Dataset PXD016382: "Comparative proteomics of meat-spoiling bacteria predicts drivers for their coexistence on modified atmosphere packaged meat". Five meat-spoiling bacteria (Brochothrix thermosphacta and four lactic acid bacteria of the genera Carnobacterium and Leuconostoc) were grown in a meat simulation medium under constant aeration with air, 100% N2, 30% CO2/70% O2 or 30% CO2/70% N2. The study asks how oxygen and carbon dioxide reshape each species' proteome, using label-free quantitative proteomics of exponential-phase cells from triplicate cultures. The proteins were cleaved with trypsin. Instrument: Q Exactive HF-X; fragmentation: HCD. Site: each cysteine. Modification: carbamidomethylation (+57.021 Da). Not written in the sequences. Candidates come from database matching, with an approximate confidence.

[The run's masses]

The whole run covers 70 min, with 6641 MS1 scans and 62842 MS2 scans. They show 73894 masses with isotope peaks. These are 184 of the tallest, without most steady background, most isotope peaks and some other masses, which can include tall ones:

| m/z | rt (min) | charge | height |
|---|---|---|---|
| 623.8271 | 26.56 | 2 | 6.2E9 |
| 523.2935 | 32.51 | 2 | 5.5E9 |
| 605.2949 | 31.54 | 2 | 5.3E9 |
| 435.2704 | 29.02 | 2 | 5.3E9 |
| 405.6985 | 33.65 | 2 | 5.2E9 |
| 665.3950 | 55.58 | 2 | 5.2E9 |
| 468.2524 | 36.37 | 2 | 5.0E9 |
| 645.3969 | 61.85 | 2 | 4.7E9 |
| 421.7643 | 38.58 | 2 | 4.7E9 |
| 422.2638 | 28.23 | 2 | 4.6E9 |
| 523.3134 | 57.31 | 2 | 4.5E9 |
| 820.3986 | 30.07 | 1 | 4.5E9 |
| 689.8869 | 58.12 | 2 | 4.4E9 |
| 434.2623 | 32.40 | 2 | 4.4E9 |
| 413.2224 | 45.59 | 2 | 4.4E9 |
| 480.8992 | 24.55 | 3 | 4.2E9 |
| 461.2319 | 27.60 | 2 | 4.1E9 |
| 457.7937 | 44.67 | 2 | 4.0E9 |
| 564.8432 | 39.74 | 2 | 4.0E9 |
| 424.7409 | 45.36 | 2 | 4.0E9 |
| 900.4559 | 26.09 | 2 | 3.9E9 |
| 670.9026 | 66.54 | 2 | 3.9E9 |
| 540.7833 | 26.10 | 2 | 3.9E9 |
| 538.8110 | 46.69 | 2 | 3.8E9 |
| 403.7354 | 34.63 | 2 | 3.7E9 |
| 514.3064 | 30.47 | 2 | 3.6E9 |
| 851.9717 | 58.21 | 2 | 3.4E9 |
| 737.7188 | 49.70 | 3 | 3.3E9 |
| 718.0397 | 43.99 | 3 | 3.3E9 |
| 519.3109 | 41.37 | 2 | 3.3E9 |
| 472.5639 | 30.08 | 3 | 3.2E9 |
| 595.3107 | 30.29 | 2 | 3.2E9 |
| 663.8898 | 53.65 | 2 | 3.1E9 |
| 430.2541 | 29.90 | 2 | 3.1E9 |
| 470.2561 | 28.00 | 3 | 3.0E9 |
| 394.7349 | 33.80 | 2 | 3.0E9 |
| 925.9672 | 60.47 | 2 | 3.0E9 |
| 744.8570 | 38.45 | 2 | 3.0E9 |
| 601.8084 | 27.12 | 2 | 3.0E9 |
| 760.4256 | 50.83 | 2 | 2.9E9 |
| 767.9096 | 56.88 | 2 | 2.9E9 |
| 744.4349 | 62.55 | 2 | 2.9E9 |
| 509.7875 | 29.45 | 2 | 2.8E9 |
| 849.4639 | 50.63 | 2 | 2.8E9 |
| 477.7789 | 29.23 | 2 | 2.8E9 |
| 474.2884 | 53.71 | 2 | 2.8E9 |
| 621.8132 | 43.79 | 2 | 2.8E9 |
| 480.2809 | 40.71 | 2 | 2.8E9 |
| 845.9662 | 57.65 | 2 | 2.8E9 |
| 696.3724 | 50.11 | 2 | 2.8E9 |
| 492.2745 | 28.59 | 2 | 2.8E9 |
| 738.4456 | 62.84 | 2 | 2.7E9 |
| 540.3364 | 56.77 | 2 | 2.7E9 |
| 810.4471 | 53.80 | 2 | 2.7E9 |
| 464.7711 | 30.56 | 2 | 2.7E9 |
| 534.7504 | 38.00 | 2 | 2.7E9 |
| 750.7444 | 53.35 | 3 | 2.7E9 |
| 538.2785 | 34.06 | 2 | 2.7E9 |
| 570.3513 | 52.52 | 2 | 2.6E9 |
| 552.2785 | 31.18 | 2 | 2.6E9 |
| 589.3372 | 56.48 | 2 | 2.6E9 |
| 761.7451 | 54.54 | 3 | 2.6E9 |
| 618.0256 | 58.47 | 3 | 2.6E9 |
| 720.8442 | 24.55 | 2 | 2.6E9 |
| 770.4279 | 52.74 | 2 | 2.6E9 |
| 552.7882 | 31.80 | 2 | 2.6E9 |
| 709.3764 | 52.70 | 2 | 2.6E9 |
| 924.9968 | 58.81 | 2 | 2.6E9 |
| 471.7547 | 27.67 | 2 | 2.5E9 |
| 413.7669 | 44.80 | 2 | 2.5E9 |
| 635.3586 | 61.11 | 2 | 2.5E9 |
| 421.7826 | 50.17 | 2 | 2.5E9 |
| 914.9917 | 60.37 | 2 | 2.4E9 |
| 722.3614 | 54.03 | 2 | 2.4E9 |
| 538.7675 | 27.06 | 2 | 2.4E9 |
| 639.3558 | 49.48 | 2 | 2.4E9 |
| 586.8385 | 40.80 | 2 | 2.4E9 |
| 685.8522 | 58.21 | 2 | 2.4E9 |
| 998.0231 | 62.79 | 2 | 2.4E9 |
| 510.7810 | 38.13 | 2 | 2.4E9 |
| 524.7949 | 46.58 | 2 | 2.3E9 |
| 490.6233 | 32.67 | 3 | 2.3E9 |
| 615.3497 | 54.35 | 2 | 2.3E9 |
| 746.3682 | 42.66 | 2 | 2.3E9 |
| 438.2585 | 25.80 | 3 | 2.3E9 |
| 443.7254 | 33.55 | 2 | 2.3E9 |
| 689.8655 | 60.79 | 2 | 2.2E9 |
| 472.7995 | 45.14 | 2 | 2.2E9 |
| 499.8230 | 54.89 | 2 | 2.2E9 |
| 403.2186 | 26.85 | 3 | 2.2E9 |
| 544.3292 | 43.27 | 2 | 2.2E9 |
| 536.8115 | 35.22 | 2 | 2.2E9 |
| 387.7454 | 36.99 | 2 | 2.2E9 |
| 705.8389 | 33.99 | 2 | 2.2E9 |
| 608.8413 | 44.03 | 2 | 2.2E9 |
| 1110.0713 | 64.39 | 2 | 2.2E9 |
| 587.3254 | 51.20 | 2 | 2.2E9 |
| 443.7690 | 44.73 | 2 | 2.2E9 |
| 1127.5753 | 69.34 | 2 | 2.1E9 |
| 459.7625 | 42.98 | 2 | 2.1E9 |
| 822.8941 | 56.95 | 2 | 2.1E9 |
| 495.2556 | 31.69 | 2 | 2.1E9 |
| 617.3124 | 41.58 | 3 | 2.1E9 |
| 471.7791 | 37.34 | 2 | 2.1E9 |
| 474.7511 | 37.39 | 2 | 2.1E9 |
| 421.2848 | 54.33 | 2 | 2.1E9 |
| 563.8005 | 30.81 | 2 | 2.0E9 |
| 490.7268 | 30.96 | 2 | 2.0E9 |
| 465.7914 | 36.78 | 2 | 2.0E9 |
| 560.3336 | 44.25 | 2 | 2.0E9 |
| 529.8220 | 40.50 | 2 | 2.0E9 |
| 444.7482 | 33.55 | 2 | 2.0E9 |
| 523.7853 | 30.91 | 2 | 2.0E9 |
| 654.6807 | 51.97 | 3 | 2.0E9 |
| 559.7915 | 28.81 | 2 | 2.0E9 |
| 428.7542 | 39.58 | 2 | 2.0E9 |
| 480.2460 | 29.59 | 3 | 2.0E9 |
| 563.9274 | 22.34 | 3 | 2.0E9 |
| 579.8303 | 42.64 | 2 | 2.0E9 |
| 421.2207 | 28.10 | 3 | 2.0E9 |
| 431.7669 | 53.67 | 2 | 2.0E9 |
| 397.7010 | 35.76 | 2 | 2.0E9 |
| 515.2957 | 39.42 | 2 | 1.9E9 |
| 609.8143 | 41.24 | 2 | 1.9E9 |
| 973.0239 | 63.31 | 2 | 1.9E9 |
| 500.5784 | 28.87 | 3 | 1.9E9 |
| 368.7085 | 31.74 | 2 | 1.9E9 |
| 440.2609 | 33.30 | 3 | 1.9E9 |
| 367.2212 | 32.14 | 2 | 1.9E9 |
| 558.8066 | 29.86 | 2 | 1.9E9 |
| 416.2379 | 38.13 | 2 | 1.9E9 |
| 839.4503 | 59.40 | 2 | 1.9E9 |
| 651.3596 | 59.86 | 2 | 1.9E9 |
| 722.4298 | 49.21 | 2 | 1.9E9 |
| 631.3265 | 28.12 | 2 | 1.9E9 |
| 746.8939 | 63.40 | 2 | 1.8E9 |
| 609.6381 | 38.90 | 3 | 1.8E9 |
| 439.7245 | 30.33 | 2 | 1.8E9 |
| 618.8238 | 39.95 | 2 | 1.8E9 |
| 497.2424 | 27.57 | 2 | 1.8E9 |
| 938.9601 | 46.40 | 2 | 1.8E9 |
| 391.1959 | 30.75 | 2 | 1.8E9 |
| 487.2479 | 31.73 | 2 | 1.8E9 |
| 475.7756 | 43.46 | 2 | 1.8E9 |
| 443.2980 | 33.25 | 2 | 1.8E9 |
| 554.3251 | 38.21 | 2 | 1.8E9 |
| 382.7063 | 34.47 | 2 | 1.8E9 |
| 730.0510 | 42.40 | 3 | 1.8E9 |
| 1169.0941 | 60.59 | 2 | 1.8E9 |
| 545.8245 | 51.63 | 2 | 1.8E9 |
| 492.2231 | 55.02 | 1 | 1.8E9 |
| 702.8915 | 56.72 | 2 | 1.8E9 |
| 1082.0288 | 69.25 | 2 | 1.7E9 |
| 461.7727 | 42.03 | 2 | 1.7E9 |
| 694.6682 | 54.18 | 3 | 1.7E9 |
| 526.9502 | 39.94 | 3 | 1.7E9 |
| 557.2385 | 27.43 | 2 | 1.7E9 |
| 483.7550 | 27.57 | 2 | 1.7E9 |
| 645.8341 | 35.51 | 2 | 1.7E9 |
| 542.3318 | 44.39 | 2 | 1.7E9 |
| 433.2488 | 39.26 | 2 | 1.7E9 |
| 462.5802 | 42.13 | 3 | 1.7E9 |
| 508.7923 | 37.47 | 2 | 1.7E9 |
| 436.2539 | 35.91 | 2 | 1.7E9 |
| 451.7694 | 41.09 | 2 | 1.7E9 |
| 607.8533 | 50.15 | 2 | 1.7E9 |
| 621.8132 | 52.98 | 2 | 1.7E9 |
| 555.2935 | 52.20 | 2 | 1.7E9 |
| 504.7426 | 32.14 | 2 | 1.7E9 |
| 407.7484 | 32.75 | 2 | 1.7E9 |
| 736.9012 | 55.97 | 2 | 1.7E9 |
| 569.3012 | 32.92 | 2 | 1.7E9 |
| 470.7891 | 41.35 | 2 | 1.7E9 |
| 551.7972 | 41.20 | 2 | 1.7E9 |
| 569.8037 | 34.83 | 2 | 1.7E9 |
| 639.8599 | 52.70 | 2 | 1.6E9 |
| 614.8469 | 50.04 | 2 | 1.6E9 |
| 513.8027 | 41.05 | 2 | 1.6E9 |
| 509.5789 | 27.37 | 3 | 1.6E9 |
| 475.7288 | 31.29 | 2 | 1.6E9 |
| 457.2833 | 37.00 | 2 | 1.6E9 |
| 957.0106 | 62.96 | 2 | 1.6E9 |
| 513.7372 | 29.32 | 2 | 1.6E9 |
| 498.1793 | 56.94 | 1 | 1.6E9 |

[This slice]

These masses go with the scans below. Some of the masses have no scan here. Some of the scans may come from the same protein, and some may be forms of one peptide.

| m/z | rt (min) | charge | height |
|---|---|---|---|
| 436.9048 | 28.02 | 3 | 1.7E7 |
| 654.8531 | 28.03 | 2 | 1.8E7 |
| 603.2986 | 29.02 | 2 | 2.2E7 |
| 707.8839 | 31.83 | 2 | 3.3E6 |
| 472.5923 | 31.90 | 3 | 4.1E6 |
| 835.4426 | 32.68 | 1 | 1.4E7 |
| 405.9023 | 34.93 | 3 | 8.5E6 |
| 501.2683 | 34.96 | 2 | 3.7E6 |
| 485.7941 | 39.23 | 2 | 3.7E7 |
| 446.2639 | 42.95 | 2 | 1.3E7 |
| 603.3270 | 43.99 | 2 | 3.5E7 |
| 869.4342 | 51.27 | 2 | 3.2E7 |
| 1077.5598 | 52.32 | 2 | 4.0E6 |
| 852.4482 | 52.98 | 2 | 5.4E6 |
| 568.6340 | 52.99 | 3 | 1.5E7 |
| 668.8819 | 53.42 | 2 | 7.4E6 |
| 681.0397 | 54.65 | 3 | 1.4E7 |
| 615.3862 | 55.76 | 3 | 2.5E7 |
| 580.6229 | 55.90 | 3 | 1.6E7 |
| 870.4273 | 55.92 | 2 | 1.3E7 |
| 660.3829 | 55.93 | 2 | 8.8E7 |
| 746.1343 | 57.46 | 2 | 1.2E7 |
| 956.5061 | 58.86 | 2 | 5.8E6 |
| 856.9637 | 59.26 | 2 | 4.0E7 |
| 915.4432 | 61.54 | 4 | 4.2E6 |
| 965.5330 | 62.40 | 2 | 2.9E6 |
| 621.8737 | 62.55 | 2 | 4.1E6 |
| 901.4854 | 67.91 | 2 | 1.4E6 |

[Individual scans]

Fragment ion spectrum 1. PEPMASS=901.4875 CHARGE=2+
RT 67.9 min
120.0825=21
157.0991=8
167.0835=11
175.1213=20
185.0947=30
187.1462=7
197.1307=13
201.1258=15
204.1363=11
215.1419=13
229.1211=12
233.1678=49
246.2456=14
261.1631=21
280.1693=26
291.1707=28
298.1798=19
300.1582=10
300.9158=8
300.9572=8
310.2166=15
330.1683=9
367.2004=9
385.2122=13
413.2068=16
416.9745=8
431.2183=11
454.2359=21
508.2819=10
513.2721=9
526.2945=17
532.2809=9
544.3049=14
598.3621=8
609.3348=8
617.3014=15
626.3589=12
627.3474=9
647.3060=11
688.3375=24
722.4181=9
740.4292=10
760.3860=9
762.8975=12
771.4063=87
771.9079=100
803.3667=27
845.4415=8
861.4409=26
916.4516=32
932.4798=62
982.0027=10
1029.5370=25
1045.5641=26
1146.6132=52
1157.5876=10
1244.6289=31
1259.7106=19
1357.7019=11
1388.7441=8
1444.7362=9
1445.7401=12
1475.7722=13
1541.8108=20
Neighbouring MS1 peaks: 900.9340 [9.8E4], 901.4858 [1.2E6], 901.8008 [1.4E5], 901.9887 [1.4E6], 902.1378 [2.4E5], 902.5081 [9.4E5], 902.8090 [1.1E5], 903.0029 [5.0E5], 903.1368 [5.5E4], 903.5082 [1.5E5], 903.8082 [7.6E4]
Interpretation: LFPSLSQLLDAYYSGK [high, 99%]
Fragment annotation: 771.9079 y14^2 13C, 771.4063 y14^2, 233.1678 a2, 916.4516 y8, 1244.6289 y11, 291.1707 y3, 803.3667 y7, 280.1693 int PSL-H2O, 1029.5370 y9, 688.3375 y6, 120.0825 imm. F, 454.2359 y4, 261.1631 b2, 1541.8108 y14, 298.1798 int PSL, 617.3014 y5, 385.2122 int PSLS, 626.3589 int PSLSQL, 762.8975 y14-NH3^2, 1445.7401 y13 13C, 1357.7019 y12, 204.1363 y2, 1157.5876 y10, 300.1582 int LDA, 1444.7362 y13, 513.2721 int PSLSQ

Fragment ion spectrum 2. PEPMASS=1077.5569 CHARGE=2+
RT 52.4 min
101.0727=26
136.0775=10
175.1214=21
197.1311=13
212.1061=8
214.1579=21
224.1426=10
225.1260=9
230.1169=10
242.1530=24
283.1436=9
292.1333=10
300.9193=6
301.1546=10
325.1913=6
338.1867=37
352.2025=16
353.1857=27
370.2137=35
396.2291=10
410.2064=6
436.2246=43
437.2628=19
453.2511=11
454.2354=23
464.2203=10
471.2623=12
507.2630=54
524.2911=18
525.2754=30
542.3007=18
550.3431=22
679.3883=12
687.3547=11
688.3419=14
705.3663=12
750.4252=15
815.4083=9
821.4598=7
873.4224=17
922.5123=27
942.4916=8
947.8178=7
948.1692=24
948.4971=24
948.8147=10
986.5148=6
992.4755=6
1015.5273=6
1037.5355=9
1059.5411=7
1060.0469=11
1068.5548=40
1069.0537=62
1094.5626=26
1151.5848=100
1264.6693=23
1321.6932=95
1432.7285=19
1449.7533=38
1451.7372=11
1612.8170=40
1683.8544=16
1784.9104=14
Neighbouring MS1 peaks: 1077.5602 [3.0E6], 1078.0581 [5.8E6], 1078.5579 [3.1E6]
Interpretation: QLQTAYQGLGGDTAAELVYR [high, 99%]
Fragment annotation: 1151.5848 y11, 1321.6932 y13, 1069.0537 p-NH3^2, 1068.5548 p-H2O^2, 1612.8170 y15, 1449.7533 y14, 338.1867 y2, 370.2137 b3, 525.2754 b5-NH3, 922.5123 y8, 353.1857 b3-NH3, 1094.5626 y10, 101.0727 a1, 242.1530 b2, 454.2354 b4-NH3, 1264.6693 y12, 550.3431 y4, 214.1579 a2, 175.1214 y1, 1432.7285 y14-NH3, 524.2911 b5-H2O, 542.3007 b5, 873.4224 b8-NH3, 1683.8544 y16, 352.2025 b3-H2O, 750.4252 y6, 688.3419 b6-NH3, 1784.9104 y17, 471.2623 b4, 679.3883 y5, 705.3663 b6, 687.3547 b6-H2O, 453.2511 b4-H2O, 224.1426 b2-H2O, 292.1333 int YQ, 230.1169 int QT, 301.1546 int QTA, 464.2203 int QTAY, 136.0775 imm. Y, 283.1436 int QTA-H2O, 1037.5355 y9, 225.1260 b2-NH3, 815.4083 b7-H2O, 212.1061 int QT-H2O, 821.4598 y7, 986.5148 b9-NH3

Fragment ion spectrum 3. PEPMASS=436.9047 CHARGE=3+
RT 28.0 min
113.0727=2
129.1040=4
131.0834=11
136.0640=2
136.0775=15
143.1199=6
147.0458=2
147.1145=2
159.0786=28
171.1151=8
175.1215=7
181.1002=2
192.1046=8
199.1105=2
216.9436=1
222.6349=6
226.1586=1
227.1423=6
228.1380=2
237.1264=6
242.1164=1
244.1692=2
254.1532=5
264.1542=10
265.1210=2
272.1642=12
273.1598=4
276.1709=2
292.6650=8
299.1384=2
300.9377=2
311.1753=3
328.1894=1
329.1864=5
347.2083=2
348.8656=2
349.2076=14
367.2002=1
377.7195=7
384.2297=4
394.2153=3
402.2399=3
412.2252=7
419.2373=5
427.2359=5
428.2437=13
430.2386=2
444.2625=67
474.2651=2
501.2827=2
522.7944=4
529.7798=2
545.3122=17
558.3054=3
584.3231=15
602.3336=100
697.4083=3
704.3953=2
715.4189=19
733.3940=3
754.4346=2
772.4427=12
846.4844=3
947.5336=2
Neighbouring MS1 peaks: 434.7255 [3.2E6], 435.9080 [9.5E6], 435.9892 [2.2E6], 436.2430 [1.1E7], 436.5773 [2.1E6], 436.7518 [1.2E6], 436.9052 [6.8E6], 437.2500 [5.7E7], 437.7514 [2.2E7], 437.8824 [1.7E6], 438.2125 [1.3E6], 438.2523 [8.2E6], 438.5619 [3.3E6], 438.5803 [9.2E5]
Interpretation: YTPTLTENNKK [fairly high, 90%]
Fragment annotation: 136.0775 imm. Y, 237.1264 a2, 522.7944 y9^2, 129.1040 y1-H2O, 733.3940 y6, 846.4844 y7, 558.3054 b5-H2O, 265.1210 b2, 947.5336 y8, 348.8656 y9^3, 147.1145 y1, 474.2651 y8^2, 367.2002 y6^2
Further peaks fit a co-eluting peptide: TGLGTPATR, charge 2, m/z 437.25; its peaks: 159.0786 b2, 175.1215 y1, 272.1642 b3, 276.1709 y2, 329.1864 b4, 347.2083 y3, 430.2386 b5, 444.2625 y4, 545.3122 y5, 602.3336 y6, 715.4189 y7, 772.4427 y8

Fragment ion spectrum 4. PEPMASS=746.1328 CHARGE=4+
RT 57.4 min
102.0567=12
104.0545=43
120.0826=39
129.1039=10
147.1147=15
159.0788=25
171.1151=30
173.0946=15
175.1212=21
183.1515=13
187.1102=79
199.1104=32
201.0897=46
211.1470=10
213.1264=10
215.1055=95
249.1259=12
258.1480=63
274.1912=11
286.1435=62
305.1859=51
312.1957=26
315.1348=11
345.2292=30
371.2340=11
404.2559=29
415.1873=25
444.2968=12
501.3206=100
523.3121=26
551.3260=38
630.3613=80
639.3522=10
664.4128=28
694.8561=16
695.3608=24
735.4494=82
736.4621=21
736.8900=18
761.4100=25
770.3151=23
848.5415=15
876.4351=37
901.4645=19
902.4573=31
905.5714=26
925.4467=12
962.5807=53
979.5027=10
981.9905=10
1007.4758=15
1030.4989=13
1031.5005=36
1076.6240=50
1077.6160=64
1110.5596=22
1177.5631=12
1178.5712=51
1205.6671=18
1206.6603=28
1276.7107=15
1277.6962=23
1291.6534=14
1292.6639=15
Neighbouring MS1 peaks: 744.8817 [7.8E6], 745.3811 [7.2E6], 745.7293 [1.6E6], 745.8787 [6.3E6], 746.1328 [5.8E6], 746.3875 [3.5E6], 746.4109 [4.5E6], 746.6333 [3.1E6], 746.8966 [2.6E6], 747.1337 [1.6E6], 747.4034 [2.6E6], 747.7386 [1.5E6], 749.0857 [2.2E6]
Interpretation: TGVITFNLEGVHPHDLATAMDMEGVAVR as its M+1 isotope [high, 98%]
Fragment annotation: 501.3206 y5, 630.3613 y6, 258.1480 b3, 286.1435 int EGV, 104.0545 imm. M, 120.0826 imm. F, 876.4351 y8, 345.2292 y3, 761.4100 y7, 159.0788 b2, 1110.5596 b21^2, 175.1212 y1, 1007.4758 y9, 925.4467 y17^2, 444.2968 y4, 102.0567 imm. E, 371.2340 b4, 274.1912 y2

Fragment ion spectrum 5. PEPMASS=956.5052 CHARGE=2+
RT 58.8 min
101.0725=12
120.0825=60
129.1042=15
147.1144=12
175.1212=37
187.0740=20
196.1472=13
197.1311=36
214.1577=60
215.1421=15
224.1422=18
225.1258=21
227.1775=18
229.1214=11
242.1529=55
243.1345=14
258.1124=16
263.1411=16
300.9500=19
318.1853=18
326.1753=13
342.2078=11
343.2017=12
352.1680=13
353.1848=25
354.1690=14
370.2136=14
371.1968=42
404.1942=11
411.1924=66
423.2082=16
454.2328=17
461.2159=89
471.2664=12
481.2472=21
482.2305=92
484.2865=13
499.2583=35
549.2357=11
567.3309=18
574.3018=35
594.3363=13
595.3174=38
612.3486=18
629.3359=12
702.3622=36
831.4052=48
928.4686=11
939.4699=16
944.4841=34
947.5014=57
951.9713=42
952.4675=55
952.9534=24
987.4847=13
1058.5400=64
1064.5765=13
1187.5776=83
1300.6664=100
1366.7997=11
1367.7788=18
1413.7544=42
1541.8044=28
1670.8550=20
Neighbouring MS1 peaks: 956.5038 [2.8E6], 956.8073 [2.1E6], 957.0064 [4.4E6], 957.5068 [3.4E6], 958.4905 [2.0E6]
Interpretation: QLEGAILENIEQIGNDR [high, 99%]
Fragment annotation: 1300.6664 y11, 482.2305 b5-NH3, 461.2159 y4, 1187.5776 y10, 411.1924 b4-NH3, 1058.5400 y9, 214.1577 a2, 947.5014 p-H2O^2, 242.1529 b2, 831.4052 y7, 371.1968 b3, 1413.7544 y12, 595.3174 b6-NH3, 175.1212 y1, 702.3622 y6, 499.2583 b5, 574.3018 y5, 944.4841 y8, 1541.8044 y14, 353.1848 b3-H2O, 225.1258 b2-NH3, 481.2472 b5-H2O, 1670.8550 y15, 187.0740 int EG, 224.1422 b2-H2O, 227.1775 int IL, 612.3486 b6, 258.1124 int EQ, 354.1690 b3-NH3, 484.2865 int IEQI, 594.3363 b6-H2O, 1064.5765 b10-NH3, 343.2017 a3, 101.0725 a1, 404.1942 y3

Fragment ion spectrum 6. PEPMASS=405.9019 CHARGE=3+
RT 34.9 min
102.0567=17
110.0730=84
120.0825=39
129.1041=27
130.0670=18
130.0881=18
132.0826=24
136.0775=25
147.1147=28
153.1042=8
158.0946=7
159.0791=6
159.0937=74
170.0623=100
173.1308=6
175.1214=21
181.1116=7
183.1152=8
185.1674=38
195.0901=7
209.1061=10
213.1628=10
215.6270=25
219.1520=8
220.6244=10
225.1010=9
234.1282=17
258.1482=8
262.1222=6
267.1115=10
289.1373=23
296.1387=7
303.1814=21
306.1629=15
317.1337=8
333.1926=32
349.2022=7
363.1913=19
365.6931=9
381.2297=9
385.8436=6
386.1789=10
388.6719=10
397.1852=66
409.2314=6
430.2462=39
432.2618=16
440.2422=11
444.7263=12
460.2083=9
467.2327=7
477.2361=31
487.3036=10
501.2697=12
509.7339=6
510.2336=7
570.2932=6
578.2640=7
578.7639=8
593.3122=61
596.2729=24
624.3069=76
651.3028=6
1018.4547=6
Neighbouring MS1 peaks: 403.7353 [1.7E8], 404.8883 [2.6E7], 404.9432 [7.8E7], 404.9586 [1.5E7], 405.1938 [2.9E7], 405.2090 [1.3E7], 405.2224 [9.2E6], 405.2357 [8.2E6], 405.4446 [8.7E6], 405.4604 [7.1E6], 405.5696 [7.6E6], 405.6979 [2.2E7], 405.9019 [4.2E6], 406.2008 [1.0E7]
Interpretation: VLLSAHPSYAR as its M+2 isotope [medium, 75%]
Fragment annotation: 110.0730 imm. H, 593.3122 y5, 185.1674 a2, 136.0775 imm. Y, 175.1214 y1, 306.1629 int AHP, 501.2697 y9^2, 444.7263 y8^2, 213.1628 b2, 365.6931 y6^2, 296.1387 int SAH, 158.0946 y1-NH3

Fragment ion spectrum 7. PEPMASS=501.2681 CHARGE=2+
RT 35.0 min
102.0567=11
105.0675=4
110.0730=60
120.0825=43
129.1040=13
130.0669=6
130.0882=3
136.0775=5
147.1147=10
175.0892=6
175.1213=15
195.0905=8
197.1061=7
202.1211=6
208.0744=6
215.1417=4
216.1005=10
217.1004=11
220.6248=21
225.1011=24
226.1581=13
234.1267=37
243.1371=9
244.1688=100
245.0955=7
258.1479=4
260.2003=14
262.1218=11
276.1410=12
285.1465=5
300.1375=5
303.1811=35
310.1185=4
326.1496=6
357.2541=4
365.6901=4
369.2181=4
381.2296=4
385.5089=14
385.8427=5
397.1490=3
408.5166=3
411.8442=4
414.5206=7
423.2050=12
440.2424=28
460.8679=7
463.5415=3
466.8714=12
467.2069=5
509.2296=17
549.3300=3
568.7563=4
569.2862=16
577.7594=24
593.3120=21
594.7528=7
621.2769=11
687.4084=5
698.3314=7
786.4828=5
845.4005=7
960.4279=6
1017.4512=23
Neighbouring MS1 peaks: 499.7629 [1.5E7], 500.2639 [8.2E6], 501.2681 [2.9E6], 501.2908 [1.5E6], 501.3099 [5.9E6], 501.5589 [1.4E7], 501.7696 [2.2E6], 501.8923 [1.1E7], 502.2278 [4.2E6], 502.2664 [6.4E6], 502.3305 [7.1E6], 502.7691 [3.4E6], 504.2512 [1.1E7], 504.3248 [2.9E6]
Interpretation: no peptide assigned

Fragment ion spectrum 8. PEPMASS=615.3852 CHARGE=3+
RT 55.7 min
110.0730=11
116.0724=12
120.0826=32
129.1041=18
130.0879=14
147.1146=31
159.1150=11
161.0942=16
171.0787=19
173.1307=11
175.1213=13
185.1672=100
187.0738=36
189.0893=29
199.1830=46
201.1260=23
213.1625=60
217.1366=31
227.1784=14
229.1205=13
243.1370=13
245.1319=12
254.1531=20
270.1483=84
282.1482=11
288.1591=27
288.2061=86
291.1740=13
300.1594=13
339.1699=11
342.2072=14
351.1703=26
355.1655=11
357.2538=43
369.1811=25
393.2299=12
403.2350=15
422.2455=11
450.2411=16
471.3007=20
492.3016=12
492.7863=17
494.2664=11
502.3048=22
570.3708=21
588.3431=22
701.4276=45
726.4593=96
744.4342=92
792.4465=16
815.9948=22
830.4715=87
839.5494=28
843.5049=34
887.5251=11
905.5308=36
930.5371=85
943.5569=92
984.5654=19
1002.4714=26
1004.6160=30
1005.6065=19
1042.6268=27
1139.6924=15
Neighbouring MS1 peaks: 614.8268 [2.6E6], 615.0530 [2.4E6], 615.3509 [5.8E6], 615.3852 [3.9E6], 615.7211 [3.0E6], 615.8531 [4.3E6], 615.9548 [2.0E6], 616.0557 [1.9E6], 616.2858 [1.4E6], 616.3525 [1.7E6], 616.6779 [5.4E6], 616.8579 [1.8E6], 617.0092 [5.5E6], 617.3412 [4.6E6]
Interpretation: IVAIAHVSNVLGVVNPIK as its M+1 isotope [high, 99%]
Fragment annotation: 185.1672 a2, 726.4593 y7, 213.1625 b2, 357.2538 y3, 905.5308 b9, 147.1146 y1, 839.5494 y8, 815.9948 y16^2, 570.3708 y5, 471.3007 y4, 129.1041 y1-H2O, 1139.6924 y11, 130.0879 y1-NH3, 393.2299 int AIAH, 887.5251 b9-H2O, 110.0730 imm. H

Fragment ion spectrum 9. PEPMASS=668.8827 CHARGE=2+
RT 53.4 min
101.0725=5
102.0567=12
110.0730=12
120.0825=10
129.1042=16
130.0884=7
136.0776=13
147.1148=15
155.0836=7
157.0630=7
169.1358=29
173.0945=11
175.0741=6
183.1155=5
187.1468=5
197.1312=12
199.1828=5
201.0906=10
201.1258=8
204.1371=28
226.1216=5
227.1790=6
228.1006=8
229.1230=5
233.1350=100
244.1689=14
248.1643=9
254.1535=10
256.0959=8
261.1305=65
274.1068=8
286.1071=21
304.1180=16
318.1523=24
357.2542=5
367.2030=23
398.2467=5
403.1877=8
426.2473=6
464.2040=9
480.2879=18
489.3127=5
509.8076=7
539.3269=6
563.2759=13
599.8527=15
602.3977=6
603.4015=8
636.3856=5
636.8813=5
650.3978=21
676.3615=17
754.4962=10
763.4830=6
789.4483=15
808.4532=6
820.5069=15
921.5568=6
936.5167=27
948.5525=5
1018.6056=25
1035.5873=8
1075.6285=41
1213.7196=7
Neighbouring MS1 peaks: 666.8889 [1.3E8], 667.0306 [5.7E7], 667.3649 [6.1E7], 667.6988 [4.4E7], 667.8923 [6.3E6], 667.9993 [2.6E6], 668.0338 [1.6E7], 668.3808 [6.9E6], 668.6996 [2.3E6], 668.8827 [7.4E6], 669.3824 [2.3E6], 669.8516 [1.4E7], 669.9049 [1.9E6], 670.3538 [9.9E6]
Interpretation: M[Oxidation]LGPTGIGILYGK as its M+1 isotope [high, 99%]
Fragment annotation: 233.1350 a2, 261.1305 b2, 1075.6285 y11, 204.1371 y2, 1018.6056 y10, 318.1523 b3, 367.2030 y3, 650.3978 y6, 480.2879 y4, 129.1042 y1-H2O, 147.1148 y1, 820.5069 y8, 136.0776 imm. Y, 197.1312 b2-CH4SO, 254.1535 b3-CH4SO, 130.0884 y1-NH3, 509.8076 y10^2, 155.0836 int GP, 227.1790 int IL, 921.5568 y9, 539.3269 int PTGIGI, 763.4830 y7, 199.1828 int IL-CO

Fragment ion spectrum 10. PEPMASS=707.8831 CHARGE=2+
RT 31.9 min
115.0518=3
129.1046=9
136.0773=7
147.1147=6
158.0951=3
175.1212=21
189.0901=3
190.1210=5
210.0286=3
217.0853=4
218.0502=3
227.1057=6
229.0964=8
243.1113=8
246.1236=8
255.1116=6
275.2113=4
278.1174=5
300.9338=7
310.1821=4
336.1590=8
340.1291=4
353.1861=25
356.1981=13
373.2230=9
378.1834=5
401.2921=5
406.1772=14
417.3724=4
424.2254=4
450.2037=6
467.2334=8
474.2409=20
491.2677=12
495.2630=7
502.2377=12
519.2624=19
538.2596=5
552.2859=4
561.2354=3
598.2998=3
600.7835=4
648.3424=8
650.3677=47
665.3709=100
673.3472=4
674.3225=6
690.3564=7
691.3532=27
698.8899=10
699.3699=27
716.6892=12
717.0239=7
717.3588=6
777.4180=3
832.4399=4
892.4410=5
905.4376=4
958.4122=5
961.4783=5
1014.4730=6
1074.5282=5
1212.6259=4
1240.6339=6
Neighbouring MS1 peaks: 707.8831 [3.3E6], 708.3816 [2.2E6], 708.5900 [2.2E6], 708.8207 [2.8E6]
Interpretation: DRVNQQGSELIR [fairly high, 90%]
Fragment annotation: 650.3677 y11^2, 699.3699 p-NH3^2, 175.1212 y1, 1240.6339 b11, 1014.4730 b9, 255.1116 b2-NH3, 401.2921 y3, 158.0951 y1-NH3

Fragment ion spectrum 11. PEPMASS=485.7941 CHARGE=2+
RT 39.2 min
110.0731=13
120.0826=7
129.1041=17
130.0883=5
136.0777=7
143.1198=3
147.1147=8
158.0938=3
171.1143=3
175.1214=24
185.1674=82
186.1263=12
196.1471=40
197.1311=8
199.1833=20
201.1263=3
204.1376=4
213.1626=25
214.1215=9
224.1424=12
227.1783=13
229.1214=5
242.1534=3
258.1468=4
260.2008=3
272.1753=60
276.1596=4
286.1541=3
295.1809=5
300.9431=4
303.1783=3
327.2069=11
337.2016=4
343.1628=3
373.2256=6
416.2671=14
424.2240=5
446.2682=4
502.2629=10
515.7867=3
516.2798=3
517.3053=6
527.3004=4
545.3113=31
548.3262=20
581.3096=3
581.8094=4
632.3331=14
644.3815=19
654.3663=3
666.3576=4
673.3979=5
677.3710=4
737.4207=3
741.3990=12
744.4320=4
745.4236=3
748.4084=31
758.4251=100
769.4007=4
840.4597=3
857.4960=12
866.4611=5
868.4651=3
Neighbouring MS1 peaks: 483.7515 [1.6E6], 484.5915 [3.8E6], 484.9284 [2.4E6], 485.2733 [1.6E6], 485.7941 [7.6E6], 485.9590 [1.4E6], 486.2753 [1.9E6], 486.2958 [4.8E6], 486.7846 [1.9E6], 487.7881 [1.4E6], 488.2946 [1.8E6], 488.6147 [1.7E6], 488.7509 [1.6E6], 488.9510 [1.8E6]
Interpretation: LVNVELQR [high, 99%]
Fragment annotation: 758.4251 y6, 185.1674 a2, 545.3113 y4, 213.1626 b2, 175.1214 y1, 644.3815 y5, 416.2671 y3, 186.1263 int VN-CO, 741.3990 y6-NH3, 857.4960 y7, 327.2069 b3, 214.1215 int VN, 229.1214 int VE, 527.3004 y4-H2O, 303.1783 y2, 343.1628 int NVE, 286.1541 y2-NH3, 158.0938 y1-NH3, 201.1263 int VE-CO, 242.1534 int LQ

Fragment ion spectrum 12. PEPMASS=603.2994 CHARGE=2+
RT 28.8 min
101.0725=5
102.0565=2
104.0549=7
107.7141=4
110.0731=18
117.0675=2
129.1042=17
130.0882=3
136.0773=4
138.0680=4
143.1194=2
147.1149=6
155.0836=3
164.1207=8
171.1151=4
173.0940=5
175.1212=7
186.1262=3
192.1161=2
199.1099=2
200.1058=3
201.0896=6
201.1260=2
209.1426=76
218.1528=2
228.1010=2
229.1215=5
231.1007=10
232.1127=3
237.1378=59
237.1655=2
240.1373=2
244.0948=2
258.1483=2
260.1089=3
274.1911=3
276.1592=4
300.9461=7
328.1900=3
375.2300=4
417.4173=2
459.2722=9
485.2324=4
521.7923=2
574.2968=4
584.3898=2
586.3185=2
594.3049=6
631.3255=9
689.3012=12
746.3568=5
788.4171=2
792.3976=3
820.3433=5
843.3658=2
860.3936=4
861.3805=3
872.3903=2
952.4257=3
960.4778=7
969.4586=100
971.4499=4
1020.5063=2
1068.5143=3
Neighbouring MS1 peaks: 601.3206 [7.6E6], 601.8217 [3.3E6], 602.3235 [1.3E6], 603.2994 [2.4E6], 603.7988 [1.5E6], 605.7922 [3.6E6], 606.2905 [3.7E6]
Interpretation: HVPTSMNTYR [fairly high, 90%]
Fragment annotation: 969.4586 y8, 209.1426 a2, 237.1378 b2, 110.0731 imm. H, 175.1212 y1, 104.0549 imm. M, 485.2324 y8^2, 136.0773 imm. Y, 171.1151 int PT-CO, 952.4257 y8-NH3, 199.1099 int PT

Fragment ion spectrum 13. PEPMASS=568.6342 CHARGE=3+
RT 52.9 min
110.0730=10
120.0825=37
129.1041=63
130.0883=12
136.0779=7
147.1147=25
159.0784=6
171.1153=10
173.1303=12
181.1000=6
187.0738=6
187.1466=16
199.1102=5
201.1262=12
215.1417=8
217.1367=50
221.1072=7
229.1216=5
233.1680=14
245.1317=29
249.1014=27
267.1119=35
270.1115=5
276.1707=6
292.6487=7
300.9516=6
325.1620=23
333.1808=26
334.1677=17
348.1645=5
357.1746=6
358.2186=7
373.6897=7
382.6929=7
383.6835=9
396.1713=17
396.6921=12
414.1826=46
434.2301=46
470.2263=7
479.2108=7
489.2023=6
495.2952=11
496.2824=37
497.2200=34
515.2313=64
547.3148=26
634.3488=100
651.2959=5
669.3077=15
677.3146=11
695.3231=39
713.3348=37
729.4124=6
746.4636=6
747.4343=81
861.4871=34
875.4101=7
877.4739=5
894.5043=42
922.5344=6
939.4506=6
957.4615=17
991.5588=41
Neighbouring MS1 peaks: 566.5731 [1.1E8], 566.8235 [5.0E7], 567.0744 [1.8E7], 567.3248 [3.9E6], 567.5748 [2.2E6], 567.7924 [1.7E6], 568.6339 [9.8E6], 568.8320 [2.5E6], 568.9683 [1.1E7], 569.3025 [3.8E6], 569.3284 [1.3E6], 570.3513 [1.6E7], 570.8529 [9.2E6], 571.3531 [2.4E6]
Interpretation: EHFTPTPFLSLTGEK [high, 99%]
Fragment annotation: 634.3488 y6, 747.4343 y7, 515.2313 b4, 129.1041 y1-H2O, 217.1367 int PF-CO, 434.2301 y4, 414.1826 b3, 894.5043 y8, 991.5588 y9, 695.3231 b6-H2O, 713.3348 b6, 496.2824 y9^2, 120.0825 imm. F, 267.1119 b2, 497.2200 b4-H2O, 245.1317 int PF, 249.1014 b2-H2O, 333.1808 y3, 547.3148 y5, 147.1147 y1, 957.4615 b8, 396.1713 b3-H2O, 187.1466 int LT-CO, 173.1303 int LS-CO, 130.0883 y1-NH3, 201.1262 int LS, 396.6921 b7-H2O^2, 110.0730 imm. H, 171.1153 int TP-CO, 215.1417 int LT, 358.2186 int PFL, 470.2263 b8-H2O^2, 181.1000 int TP-H2O, 187.0738 int GE, 159.0784 int TG, 357.1746 b6^2, 939.4506 b8-H2O, 348.1645 b6-H2O^2, 877.4739 y8-NH3, 199.1102 int TP

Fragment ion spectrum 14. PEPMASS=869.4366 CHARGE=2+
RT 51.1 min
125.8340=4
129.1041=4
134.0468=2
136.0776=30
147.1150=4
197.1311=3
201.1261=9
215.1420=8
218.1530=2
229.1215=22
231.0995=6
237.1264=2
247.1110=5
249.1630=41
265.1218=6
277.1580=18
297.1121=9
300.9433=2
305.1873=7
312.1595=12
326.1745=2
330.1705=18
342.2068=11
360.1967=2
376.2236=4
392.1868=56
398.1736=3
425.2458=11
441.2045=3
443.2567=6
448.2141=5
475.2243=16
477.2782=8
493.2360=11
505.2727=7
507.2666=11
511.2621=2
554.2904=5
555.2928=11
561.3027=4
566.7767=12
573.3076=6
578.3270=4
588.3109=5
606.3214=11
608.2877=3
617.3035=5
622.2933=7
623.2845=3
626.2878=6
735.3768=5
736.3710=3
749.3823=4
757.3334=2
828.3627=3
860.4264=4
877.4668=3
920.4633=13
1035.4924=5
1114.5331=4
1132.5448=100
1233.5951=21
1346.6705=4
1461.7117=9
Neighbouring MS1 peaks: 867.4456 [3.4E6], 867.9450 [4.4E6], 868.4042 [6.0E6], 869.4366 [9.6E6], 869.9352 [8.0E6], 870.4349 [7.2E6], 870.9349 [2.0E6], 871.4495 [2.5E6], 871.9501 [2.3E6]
Interpretation: YIDLTPDGQLDMASAK [high, 99%]
Fragment annotation: 1132.5448 y11, 392.1868 b3, 249.1630 a2, 136.0776 imm. Y, 229.1215 int ID, 1233.5951 y12, 277.1580 b2, 330.1705 int DLT, 920.4633 y9, 312.1595 int DLT-H2O, 566.7767 y11^2, 342.2068 int IDL, 507.2666 y5, 606.3214 b5, 1461.7117 y14, 201.1261 y2-NH3, 477.2782 a4, 215.1420 int LT, 305.1873 y3, 505.2727 b4, 622.2933 y6, 443.2567 int IDLT, 626.2878 int PDGQLD, 1035.4924 y10, 735.3768 y7, 588.3109 b5-H2O, 617.3035 y12^2, 578.3270 a5, 1346.6705 y13, 1114.5331 y11-H2O, 147.1150 y1, 860.4264 p-H2O^2, 376.2236 y4, 129.1041 y1-H2O, 398.1736 int PDGQ, 197.1311 int LT-H2O, 218.1530 y2, 511.2621 int PDGQL

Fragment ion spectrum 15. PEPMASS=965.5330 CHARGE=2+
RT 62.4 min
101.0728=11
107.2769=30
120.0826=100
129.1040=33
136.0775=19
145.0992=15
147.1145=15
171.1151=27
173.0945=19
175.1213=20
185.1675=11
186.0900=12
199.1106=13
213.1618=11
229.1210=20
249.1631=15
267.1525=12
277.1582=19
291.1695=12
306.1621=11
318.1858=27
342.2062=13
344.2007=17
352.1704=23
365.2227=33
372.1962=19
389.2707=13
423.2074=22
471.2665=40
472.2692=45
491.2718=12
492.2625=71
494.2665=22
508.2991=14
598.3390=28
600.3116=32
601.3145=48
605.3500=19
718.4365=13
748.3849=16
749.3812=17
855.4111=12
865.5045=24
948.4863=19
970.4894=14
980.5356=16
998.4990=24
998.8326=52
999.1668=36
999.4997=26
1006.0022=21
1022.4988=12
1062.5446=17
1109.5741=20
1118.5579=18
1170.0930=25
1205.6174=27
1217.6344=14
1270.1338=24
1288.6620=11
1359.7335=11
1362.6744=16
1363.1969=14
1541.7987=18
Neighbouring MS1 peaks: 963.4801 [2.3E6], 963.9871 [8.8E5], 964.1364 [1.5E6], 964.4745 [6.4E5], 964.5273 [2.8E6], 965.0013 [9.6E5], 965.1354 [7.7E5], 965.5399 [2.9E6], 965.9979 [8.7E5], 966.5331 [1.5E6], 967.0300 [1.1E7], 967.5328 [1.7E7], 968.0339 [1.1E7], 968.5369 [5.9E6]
Interpretation: KLFPSLSQLLDAYYSGK [low, 60%]
Fragment annotation: 120.0826 imm. F, 136.0775 imm. Y, 1541.7987 y14, 147.1145 y1, 291.1695 y3

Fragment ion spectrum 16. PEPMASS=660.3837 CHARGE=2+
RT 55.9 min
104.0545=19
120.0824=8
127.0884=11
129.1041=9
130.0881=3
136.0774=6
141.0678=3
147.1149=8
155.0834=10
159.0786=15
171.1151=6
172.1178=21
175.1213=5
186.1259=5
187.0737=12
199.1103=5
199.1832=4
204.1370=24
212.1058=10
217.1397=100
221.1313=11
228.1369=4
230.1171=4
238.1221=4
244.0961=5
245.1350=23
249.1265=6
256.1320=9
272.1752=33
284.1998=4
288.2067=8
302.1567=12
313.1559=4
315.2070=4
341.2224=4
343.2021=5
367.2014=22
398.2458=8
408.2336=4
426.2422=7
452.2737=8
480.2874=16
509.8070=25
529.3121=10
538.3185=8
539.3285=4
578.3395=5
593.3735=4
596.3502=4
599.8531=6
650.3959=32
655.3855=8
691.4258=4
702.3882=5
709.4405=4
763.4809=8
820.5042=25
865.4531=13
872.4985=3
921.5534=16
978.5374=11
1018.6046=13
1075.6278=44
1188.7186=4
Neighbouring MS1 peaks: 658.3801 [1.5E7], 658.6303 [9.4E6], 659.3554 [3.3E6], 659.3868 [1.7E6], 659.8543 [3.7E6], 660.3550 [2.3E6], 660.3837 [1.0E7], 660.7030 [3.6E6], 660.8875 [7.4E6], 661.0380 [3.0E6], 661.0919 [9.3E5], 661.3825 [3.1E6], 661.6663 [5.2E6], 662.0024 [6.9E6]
Interpretation: MLGPTGIGILYGK [high, 99%]
Fragment annotation: 217.1397 a2, 1075.6278 y11, 650.3959 y6, 509.8070 y10^2, 820.5042 y8, 204.1370 y2, 245.1350 b2, 367.2014 y3, 104.0545 imm. M, 921.5534 y9, 480.2874 y4, 159.0786 int TG, 1018.6046 y10, 302.1567 b3, 127.0884 int GP-CO, 529.3121 y11-H2O^2, 155.0834 int GP, 129.1041 y1-H2O, 256.1320 int GPT, 452.2737 y9-H2O^2, 538.3185 y11^2, 147.1149 y1, 763.4809 y7, 426.2422 int PTGIG, 171.1151 int LG, 136.0774 imm. Y, 199.1103 int PT, 186.1259 y2-H2O, 341.2224 int GIGI, 313.1559 int GPTG, 1188.7186 y12, 228.1369 int GIG, 593.3735 y5, 539.3285 int PTGIGI, 238.1221 int GPT-H2O, 284.1998 int IGI, 130.0881 y1-NH3, 141.0678 int TG-H2O

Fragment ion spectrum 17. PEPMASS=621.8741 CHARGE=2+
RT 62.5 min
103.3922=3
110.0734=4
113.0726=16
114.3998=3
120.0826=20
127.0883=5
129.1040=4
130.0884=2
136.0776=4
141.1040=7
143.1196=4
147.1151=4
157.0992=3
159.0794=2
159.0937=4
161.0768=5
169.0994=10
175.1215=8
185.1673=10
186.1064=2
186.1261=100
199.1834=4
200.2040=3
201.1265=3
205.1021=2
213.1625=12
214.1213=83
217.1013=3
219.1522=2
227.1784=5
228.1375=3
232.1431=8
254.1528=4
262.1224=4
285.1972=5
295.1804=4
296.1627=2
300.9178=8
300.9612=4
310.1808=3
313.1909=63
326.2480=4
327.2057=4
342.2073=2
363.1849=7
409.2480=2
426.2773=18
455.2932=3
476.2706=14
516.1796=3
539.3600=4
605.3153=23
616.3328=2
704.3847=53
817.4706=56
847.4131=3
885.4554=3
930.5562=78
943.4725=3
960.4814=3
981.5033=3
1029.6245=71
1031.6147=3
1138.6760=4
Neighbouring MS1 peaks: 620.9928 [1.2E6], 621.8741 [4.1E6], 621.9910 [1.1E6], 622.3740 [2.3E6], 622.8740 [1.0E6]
Interpretation: NVVLIVELMGR [high, 99%]
Fragment annotation: 186.1261 a2, 214.1213 b2, 930.5562 y8, 1029.6245 y9, 313.1909 b3, 817.4706 y7, 704.3847 y6, 605.3153 y5, 426.2773 b4, 476.2706 y4, 213.1625 int VL, 185.1673 int VL-CO, 232.1431 y2, 175.1215 y1, 363.1849 y3, 285.1972 a3, 227.1784 int LI, 539.3600 b5, 199.1834 int LI-CO, 295.1804 b3-H2O, 326.2480 int VLI, 455.2932 int LIVE, 296.1627 b3-NH3, 409.2480 b4-NH3, 342.2073 int IVE

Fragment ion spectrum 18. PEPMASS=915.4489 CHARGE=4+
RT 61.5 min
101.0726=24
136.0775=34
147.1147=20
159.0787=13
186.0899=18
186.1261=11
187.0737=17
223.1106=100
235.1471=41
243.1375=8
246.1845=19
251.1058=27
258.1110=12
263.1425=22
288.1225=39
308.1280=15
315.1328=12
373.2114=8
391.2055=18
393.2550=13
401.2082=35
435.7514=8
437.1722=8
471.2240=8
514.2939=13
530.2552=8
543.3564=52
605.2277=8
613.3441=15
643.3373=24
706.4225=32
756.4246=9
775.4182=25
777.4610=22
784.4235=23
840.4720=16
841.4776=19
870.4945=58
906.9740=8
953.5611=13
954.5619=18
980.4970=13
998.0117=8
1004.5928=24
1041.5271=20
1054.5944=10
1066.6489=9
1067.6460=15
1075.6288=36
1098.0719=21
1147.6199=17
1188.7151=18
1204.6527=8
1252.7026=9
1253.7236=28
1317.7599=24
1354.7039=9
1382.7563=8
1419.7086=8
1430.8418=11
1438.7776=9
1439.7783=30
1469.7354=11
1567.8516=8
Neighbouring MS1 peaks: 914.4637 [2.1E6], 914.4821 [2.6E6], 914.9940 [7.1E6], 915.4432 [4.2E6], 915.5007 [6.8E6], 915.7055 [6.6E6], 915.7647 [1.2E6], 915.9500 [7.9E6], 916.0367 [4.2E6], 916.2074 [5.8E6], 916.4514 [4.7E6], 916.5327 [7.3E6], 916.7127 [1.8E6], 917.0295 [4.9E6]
Interpretation: SYGEANVTEGDEIVISYMEHHSNIIPWQQLAK [fairly high, 90%]
Fragment annotation: 223.1106 a2, 870.4945 y7, 288.1225 int TEG, 136.0775 imm. Y, 251.1058 b2, 101.0726 imm. Q, 1098.0719 y18^2, 147.1147 y1, 1041.5271 y17^2, 308.1280 b3, 315.1328 int EAN, 258.1110 int GEA, 1469.7354 y25^2, 1354.7039 y23^2, 998.0117 y16^2, 437.1722 b4, 435.7514 y7^2, 605.2277 b6-NH3
Further peaks fit a co-eluting peptide: YVQGEGELLNLGYFVK, charge 2, m/z 914.99; its peaks: 246.1845 y2, 263.1425 b2, 391.2055 b3, 393.2550 y3, 613.3441 y5, 840.4720 y7, 953.5611 y8, 1066.6489 y9, 1252.7026 y11, 1438.7776 y13

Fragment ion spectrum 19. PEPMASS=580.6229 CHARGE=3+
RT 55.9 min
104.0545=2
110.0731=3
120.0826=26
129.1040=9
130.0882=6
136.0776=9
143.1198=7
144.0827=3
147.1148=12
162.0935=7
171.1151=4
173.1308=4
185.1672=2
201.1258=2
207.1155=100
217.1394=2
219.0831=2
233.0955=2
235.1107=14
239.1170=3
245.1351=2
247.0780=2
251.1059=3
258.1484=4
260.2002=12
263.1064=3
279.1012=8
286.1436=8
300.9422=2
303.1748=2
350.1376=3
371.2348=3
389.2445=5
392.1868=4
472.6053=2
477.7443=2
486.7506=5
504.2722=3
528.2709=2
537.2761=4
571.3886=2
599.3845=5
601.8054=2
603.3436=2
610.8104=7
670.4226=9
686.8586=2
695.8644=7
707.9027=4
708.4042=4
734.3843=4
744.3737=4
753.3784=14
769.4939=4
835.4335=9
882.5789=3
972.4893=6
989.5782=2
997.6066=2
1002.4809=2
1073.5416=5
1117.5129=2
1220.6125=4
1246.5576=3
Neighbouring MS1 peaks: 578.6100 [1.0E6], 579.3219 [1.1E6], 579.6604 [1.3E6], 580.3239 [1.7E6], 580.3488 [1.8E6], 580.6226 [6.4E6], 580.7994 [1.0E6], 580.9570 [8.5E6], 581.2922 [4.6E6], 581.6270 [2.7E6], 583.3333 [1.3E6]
Interpretation: SFDGIFTHTMVDELK [high, 99%]
Fragment annotation: 207.1155 a2, 120.0826 imm. F, 753.3784 y13^2, 235.1107 b2, 147.1148 y1, 260.2002 y2, 129.1040 y1-H2O, 835.4335 y7, 286.1436 int DGI, 695.8644 y12^2, 610.8104 y10^2, 143.1198 int GI-CO, 130.0882 y1-NH3, 972.4893 y8, 1073.5416 y9, 389.2445 y3, 486.7506 y8^2, 171.1151 int GI, 744.3737 y13-H2O^2, 537.2761 y9^2, 1220.6125 y10, 734.3843 y6, 350.1376 b3, 110.0731 imm. H, 371.2348 y3-H2O, 263.1064 int FD, 504.2722 y4, 239.1170 int TH, 601.8054 y10-H2O^2, 477.7443 y8-H2O^2, 603.3436 y5, 104.0545 imm. M, 528.2709 y9-H2O^2, 686.8586 y12-H2O^2

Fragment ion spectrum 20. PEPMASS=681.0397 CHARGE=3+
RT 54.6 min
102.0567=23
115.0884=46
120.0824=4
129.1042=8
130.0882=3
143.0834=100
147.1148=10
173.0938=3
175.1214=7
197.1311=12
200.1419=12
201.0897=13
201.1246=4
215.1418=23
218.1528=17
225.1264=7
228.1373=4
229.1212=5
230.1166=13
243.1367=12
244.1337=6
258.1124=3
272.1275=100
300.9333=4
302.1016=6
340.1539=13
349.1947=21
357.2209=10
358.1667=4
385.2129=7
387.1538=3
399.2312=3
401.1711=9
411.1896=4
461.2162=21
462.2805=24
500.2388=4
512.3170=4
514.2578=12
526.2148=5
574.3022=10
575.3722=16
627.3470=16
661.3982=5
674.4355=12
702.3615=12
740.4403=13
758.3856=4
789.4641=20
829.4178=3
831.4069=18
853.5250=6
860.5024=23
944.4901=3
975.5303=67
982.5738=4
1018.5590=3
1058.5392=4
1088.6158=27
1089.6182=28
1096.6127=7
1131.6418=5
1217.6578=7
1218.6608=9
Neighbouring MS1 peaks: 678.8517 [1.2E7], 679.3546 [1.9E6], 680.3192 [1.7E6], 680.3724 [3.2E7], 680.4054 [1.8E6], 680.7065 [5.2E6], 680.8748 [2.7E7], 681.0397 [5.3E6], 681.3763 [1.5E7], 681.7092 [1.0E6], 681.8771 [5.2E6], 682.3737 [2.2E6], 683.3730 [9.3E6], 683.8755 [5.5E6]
Interpretation: KQLEGAILENIEQIGNDR as its M+1 isotope [fairly high, 90%]
Fragment annotation: 102.0567 imm. E, 461.2162 y4, 831.4069 y7, 740.4403 b7, 702.3615 y6, 574.3022 y5, 1096.6127 b10, 175.1214 y1, 853.5250 b8, 120.0824 b2-H2O^2, 982.5738 b9, 1058.5392 y9, 944.4901 y8

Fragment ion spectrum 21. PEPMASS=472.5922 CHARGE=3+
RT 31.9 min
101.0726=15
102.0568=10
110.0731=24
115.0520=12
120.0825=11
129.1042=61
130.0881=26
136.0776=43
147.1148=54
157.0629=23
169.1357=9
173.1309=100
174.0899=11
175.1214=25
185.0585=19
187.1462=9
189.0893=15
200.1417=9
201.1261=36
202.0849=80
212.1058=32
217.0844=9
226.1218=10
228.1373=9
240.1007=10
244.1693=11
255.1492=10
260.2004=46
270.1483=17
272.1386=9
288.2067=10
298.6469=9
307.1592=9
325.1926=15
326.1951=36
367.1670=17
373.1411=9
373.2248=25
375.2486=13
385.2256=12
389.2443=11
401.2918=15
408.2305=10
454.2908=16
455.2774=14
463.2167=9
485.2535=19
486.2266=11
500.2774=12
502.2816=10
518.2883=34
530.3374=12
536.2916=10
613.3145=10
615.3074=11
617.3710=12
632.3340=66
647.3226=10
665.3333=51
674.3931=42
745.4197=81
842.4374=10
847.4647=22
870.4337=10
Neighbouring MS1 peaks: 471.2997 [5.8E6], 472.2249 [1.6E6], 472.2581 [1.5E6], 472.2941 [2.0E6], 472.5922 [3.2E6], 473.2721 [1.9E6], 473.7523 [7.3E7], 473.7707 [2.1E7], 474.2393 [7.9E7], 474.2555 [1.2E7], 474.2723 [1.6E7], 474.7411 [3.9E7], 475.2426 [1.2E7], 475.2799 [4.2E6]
Interpretation: DRVNQQGSELIR as its M+1 isotope [fairly high, 90%]
Fragment annotation: 674.3931 y6, 175.1214 y1, 485.2535 b4, 401.2918 y3, 101.0726 imm. Q, 530.3374 y4, 617.3710 y5, 613.3145 b5, 102.0568 imm. E, 288.2067 y2, 298.6469 b5-NH3^2, 307.1592 b5^2, 272.1386 b2

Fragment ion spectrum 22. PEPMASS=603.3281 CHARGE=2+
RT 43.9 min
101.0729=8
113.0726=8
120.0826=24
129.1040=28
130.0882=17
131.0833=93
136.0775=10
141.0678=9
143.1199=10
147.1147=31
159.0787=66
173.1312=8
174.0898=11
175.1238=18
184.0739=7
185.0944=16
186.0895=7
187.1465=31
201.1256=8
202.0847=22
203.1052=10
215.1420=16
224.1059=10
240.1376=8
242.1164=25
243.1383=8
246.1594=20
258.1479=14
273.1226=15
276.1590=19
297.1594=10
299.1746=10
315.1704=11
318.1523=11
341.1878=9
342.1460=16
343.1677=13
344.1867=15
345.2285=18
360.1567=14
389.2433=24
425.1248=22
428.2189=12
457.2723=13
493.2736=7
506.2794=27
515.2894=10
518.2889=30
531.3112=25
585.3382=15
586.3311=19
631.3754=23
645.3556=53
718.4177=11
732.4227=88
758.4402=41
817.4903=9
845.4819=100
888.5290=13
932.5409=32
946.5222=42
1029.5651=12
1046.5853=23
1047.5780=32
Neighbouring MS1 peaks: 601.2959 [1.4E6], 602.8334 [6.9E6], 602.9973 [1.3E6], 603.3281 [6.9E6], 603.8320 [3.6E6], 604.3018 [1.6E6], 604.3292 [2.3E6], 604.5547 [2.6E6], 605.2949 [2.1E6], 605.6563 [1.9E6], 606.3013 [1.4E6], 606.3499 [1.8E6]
Interpretation: GTTTSLNWVAR [high, 98%]
Fragment annotation: 845.4819 y7, 131.0833 a2, 159.0787 b2, 645.3556 y5, 946.5222 y8, 758.4402 y6, 1047.5780 y9, 531.3112 y4, 242.1164 b3-H2O, 246.1594 y2, 345.2285 y3, 175.1238 y1, 343.1677 b4-H2O, 1029.5651 y9-H2O, 315.1704 int SLN, 515.2894 y9-H2O^2, 297.1594 int SLN-H2O, 141.0678 b2-H2O

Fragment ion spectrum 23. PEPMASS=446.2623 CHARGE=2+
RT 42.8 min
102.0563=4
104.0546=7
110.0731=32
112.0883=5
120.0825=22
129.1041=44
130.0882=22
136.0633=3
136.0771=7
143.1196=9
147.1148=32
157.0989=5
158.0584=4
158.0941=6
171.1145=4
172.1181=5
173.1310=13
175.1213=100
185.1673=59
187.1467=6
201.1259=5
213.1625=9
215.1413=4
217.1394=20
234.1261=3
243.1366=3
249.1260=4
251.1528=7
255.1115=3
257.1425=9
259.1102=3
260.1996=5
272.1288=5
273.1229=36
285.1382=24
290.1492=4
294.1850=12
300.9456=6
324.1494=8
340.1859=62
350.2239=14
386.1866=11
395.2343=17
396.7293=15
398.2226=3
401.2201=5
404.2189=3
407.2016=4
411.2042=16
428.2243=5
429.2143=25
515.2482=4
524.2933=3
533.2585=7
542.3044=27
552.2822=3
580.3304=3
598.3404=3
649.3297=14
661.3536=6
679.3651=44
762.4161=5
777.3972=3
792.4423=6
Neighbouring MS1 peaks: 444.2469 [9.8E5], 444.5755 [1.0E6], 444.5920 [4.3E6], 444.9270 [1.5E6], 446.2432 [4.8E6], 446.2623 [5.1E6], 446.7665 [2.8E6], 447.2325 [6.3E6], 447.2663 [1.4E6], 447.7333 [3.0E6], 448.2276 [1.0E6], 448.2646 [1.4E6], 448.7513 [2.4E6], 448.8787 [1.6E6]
Interpretation: VIHFTFK [high, 99%]
Fragment annotation: 340.1859 y5^2, 185.1673 a2, 679.3651 y5, 129.1041 y1-H2O, 147.1148 y1, 110.0731 imm. H, 542.3044 y4, 285.1382 int HF, 130.0882 y1-NH3, 120.0825 imm. F, 395.2343 y3, 396.7293 y6^2, 350.2239 b3, 294.1850 y2, 386.1866 int HFT, 257.1425 int HF-CO, 213.1625 b2, 251.1528 int IH, 533.2585 int HFTF, 661.3536 y5-H2O, 249.1260 int FT, 524.2933 y4-H2O, 580.3304 b5-H2O, 398.2226 int IHF, 598.3404 b5

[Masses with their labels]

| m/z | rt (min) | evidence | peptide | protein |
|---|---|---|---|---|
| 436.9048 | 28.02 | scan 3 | YTPTLTENNKK | rqcH |
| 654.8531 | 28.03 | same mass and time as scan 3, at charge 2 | YTPTLTENNKK | rqcH |
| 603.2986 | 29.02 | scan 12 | HVPTSMNTYR | rqcH |
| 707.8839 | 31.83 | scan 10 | DRVNQQGSELIR | rqcH |
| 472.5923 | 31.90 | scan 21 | DRVNQQGSELIR as its M+1 isotope | rqcH |
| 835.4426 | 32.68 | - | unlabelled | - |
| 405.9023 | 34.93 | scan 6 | VLLSAHPSYAR as its M+2 isotope (uncertain) | rqcH, if the peptide is right |
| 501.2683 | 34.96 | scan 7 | unlabelled | - |
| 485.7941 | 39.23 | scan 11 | LVNVELQR | rqcH |
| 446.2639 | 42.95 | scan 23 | VIHFTFK | rqcH |
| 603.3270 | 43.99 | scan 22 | GTTTSLNWVAR | cysteine desulfurase (A0AAW9JTU6) |
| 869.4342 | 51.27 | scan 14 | YIDLTPDGQLDMASAK | cysteine desulfurase (A0AAW9JTU6) |
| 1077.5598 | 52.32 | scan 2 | QLQTAYQGLGGDTAAELVYR | rqcH |
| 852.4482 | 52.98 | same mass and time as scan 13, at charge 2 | EHFTPTPFLSLTGEK | rqcH |
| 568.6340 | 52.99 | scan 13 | EHFTPTPFLSLTGEK | rqcH |
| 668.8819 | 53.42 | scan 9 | M[Oxidation]LGPTGIGILYGK as its M+1 isotope | cysteine desulfurase (A0AAW9JTU6) |
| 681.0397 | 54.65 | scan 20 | KQLEGAILENIEQIGNDR as its M+1 isotope | rqcH |
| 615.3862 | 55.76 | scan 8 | IVAIAHVSNVLGVVNPIK as its M+1 isotope | cysteine desulfurase (A0AAW9JTU6) |
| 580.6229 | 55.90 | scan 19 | SFDGIFTHTMVDELK | rqcH |
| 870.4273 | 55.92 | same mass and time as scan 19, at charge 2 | SFDGIFTHTMVDELK | rqcH |
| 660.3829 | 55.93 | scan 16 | MLGPTGIGILYGK | cysteine desulfurase (A0AAW9JTU6) |
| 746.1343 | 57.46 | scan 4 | TGVITFNLEGVHPHDLATAMDMEGVAVR as its M+1 isotope | cysteine desulfurase (A0AAW9JTU6) |
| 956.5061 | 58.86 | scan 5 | QLEGAILENIEQIGNDR | rqcH |
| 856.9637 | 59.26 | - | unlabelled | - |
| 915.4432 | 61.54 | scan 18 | SYGEANVTEGDEIVISYMEHHSNIIPWQQLAK | cysteine desulfurase (A0AAW9JTU6) |
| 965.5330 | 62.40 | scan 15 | KLFPSLSQLLDAYYSGK (uncertain) | rqcH, if the peptide is right |
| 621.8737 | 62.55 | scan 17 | NVVLIVELMGR | rqcH |
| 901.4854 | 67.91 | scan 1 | LFPSLSQLLDAYYSGK | rqcH |

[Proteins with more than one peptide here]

- Scans 1, 2, 3, 5, 10, 11, 12, 13, 17, 19, 20, 21 and 23: 12 peptides of Rqc2 homolog RqcH (rqcH, A0AAW9JNA7). These scans cover residues 2-16, 81-105, 115-125, 145-154, 196-215, 239-264, 266-281 and 285-304 of its 569 residues. Scans 6 and 15 may belong here too.
- Scans 4, 8, 9, 14, 16, 18 and 22: 6 peptides of cysteine desulfurase (RAK27_00395, A0AAW9JTU6). These scans cover residues 92-134, 142-157, 166-183, 226-238 and 333-360 of its 411 residues.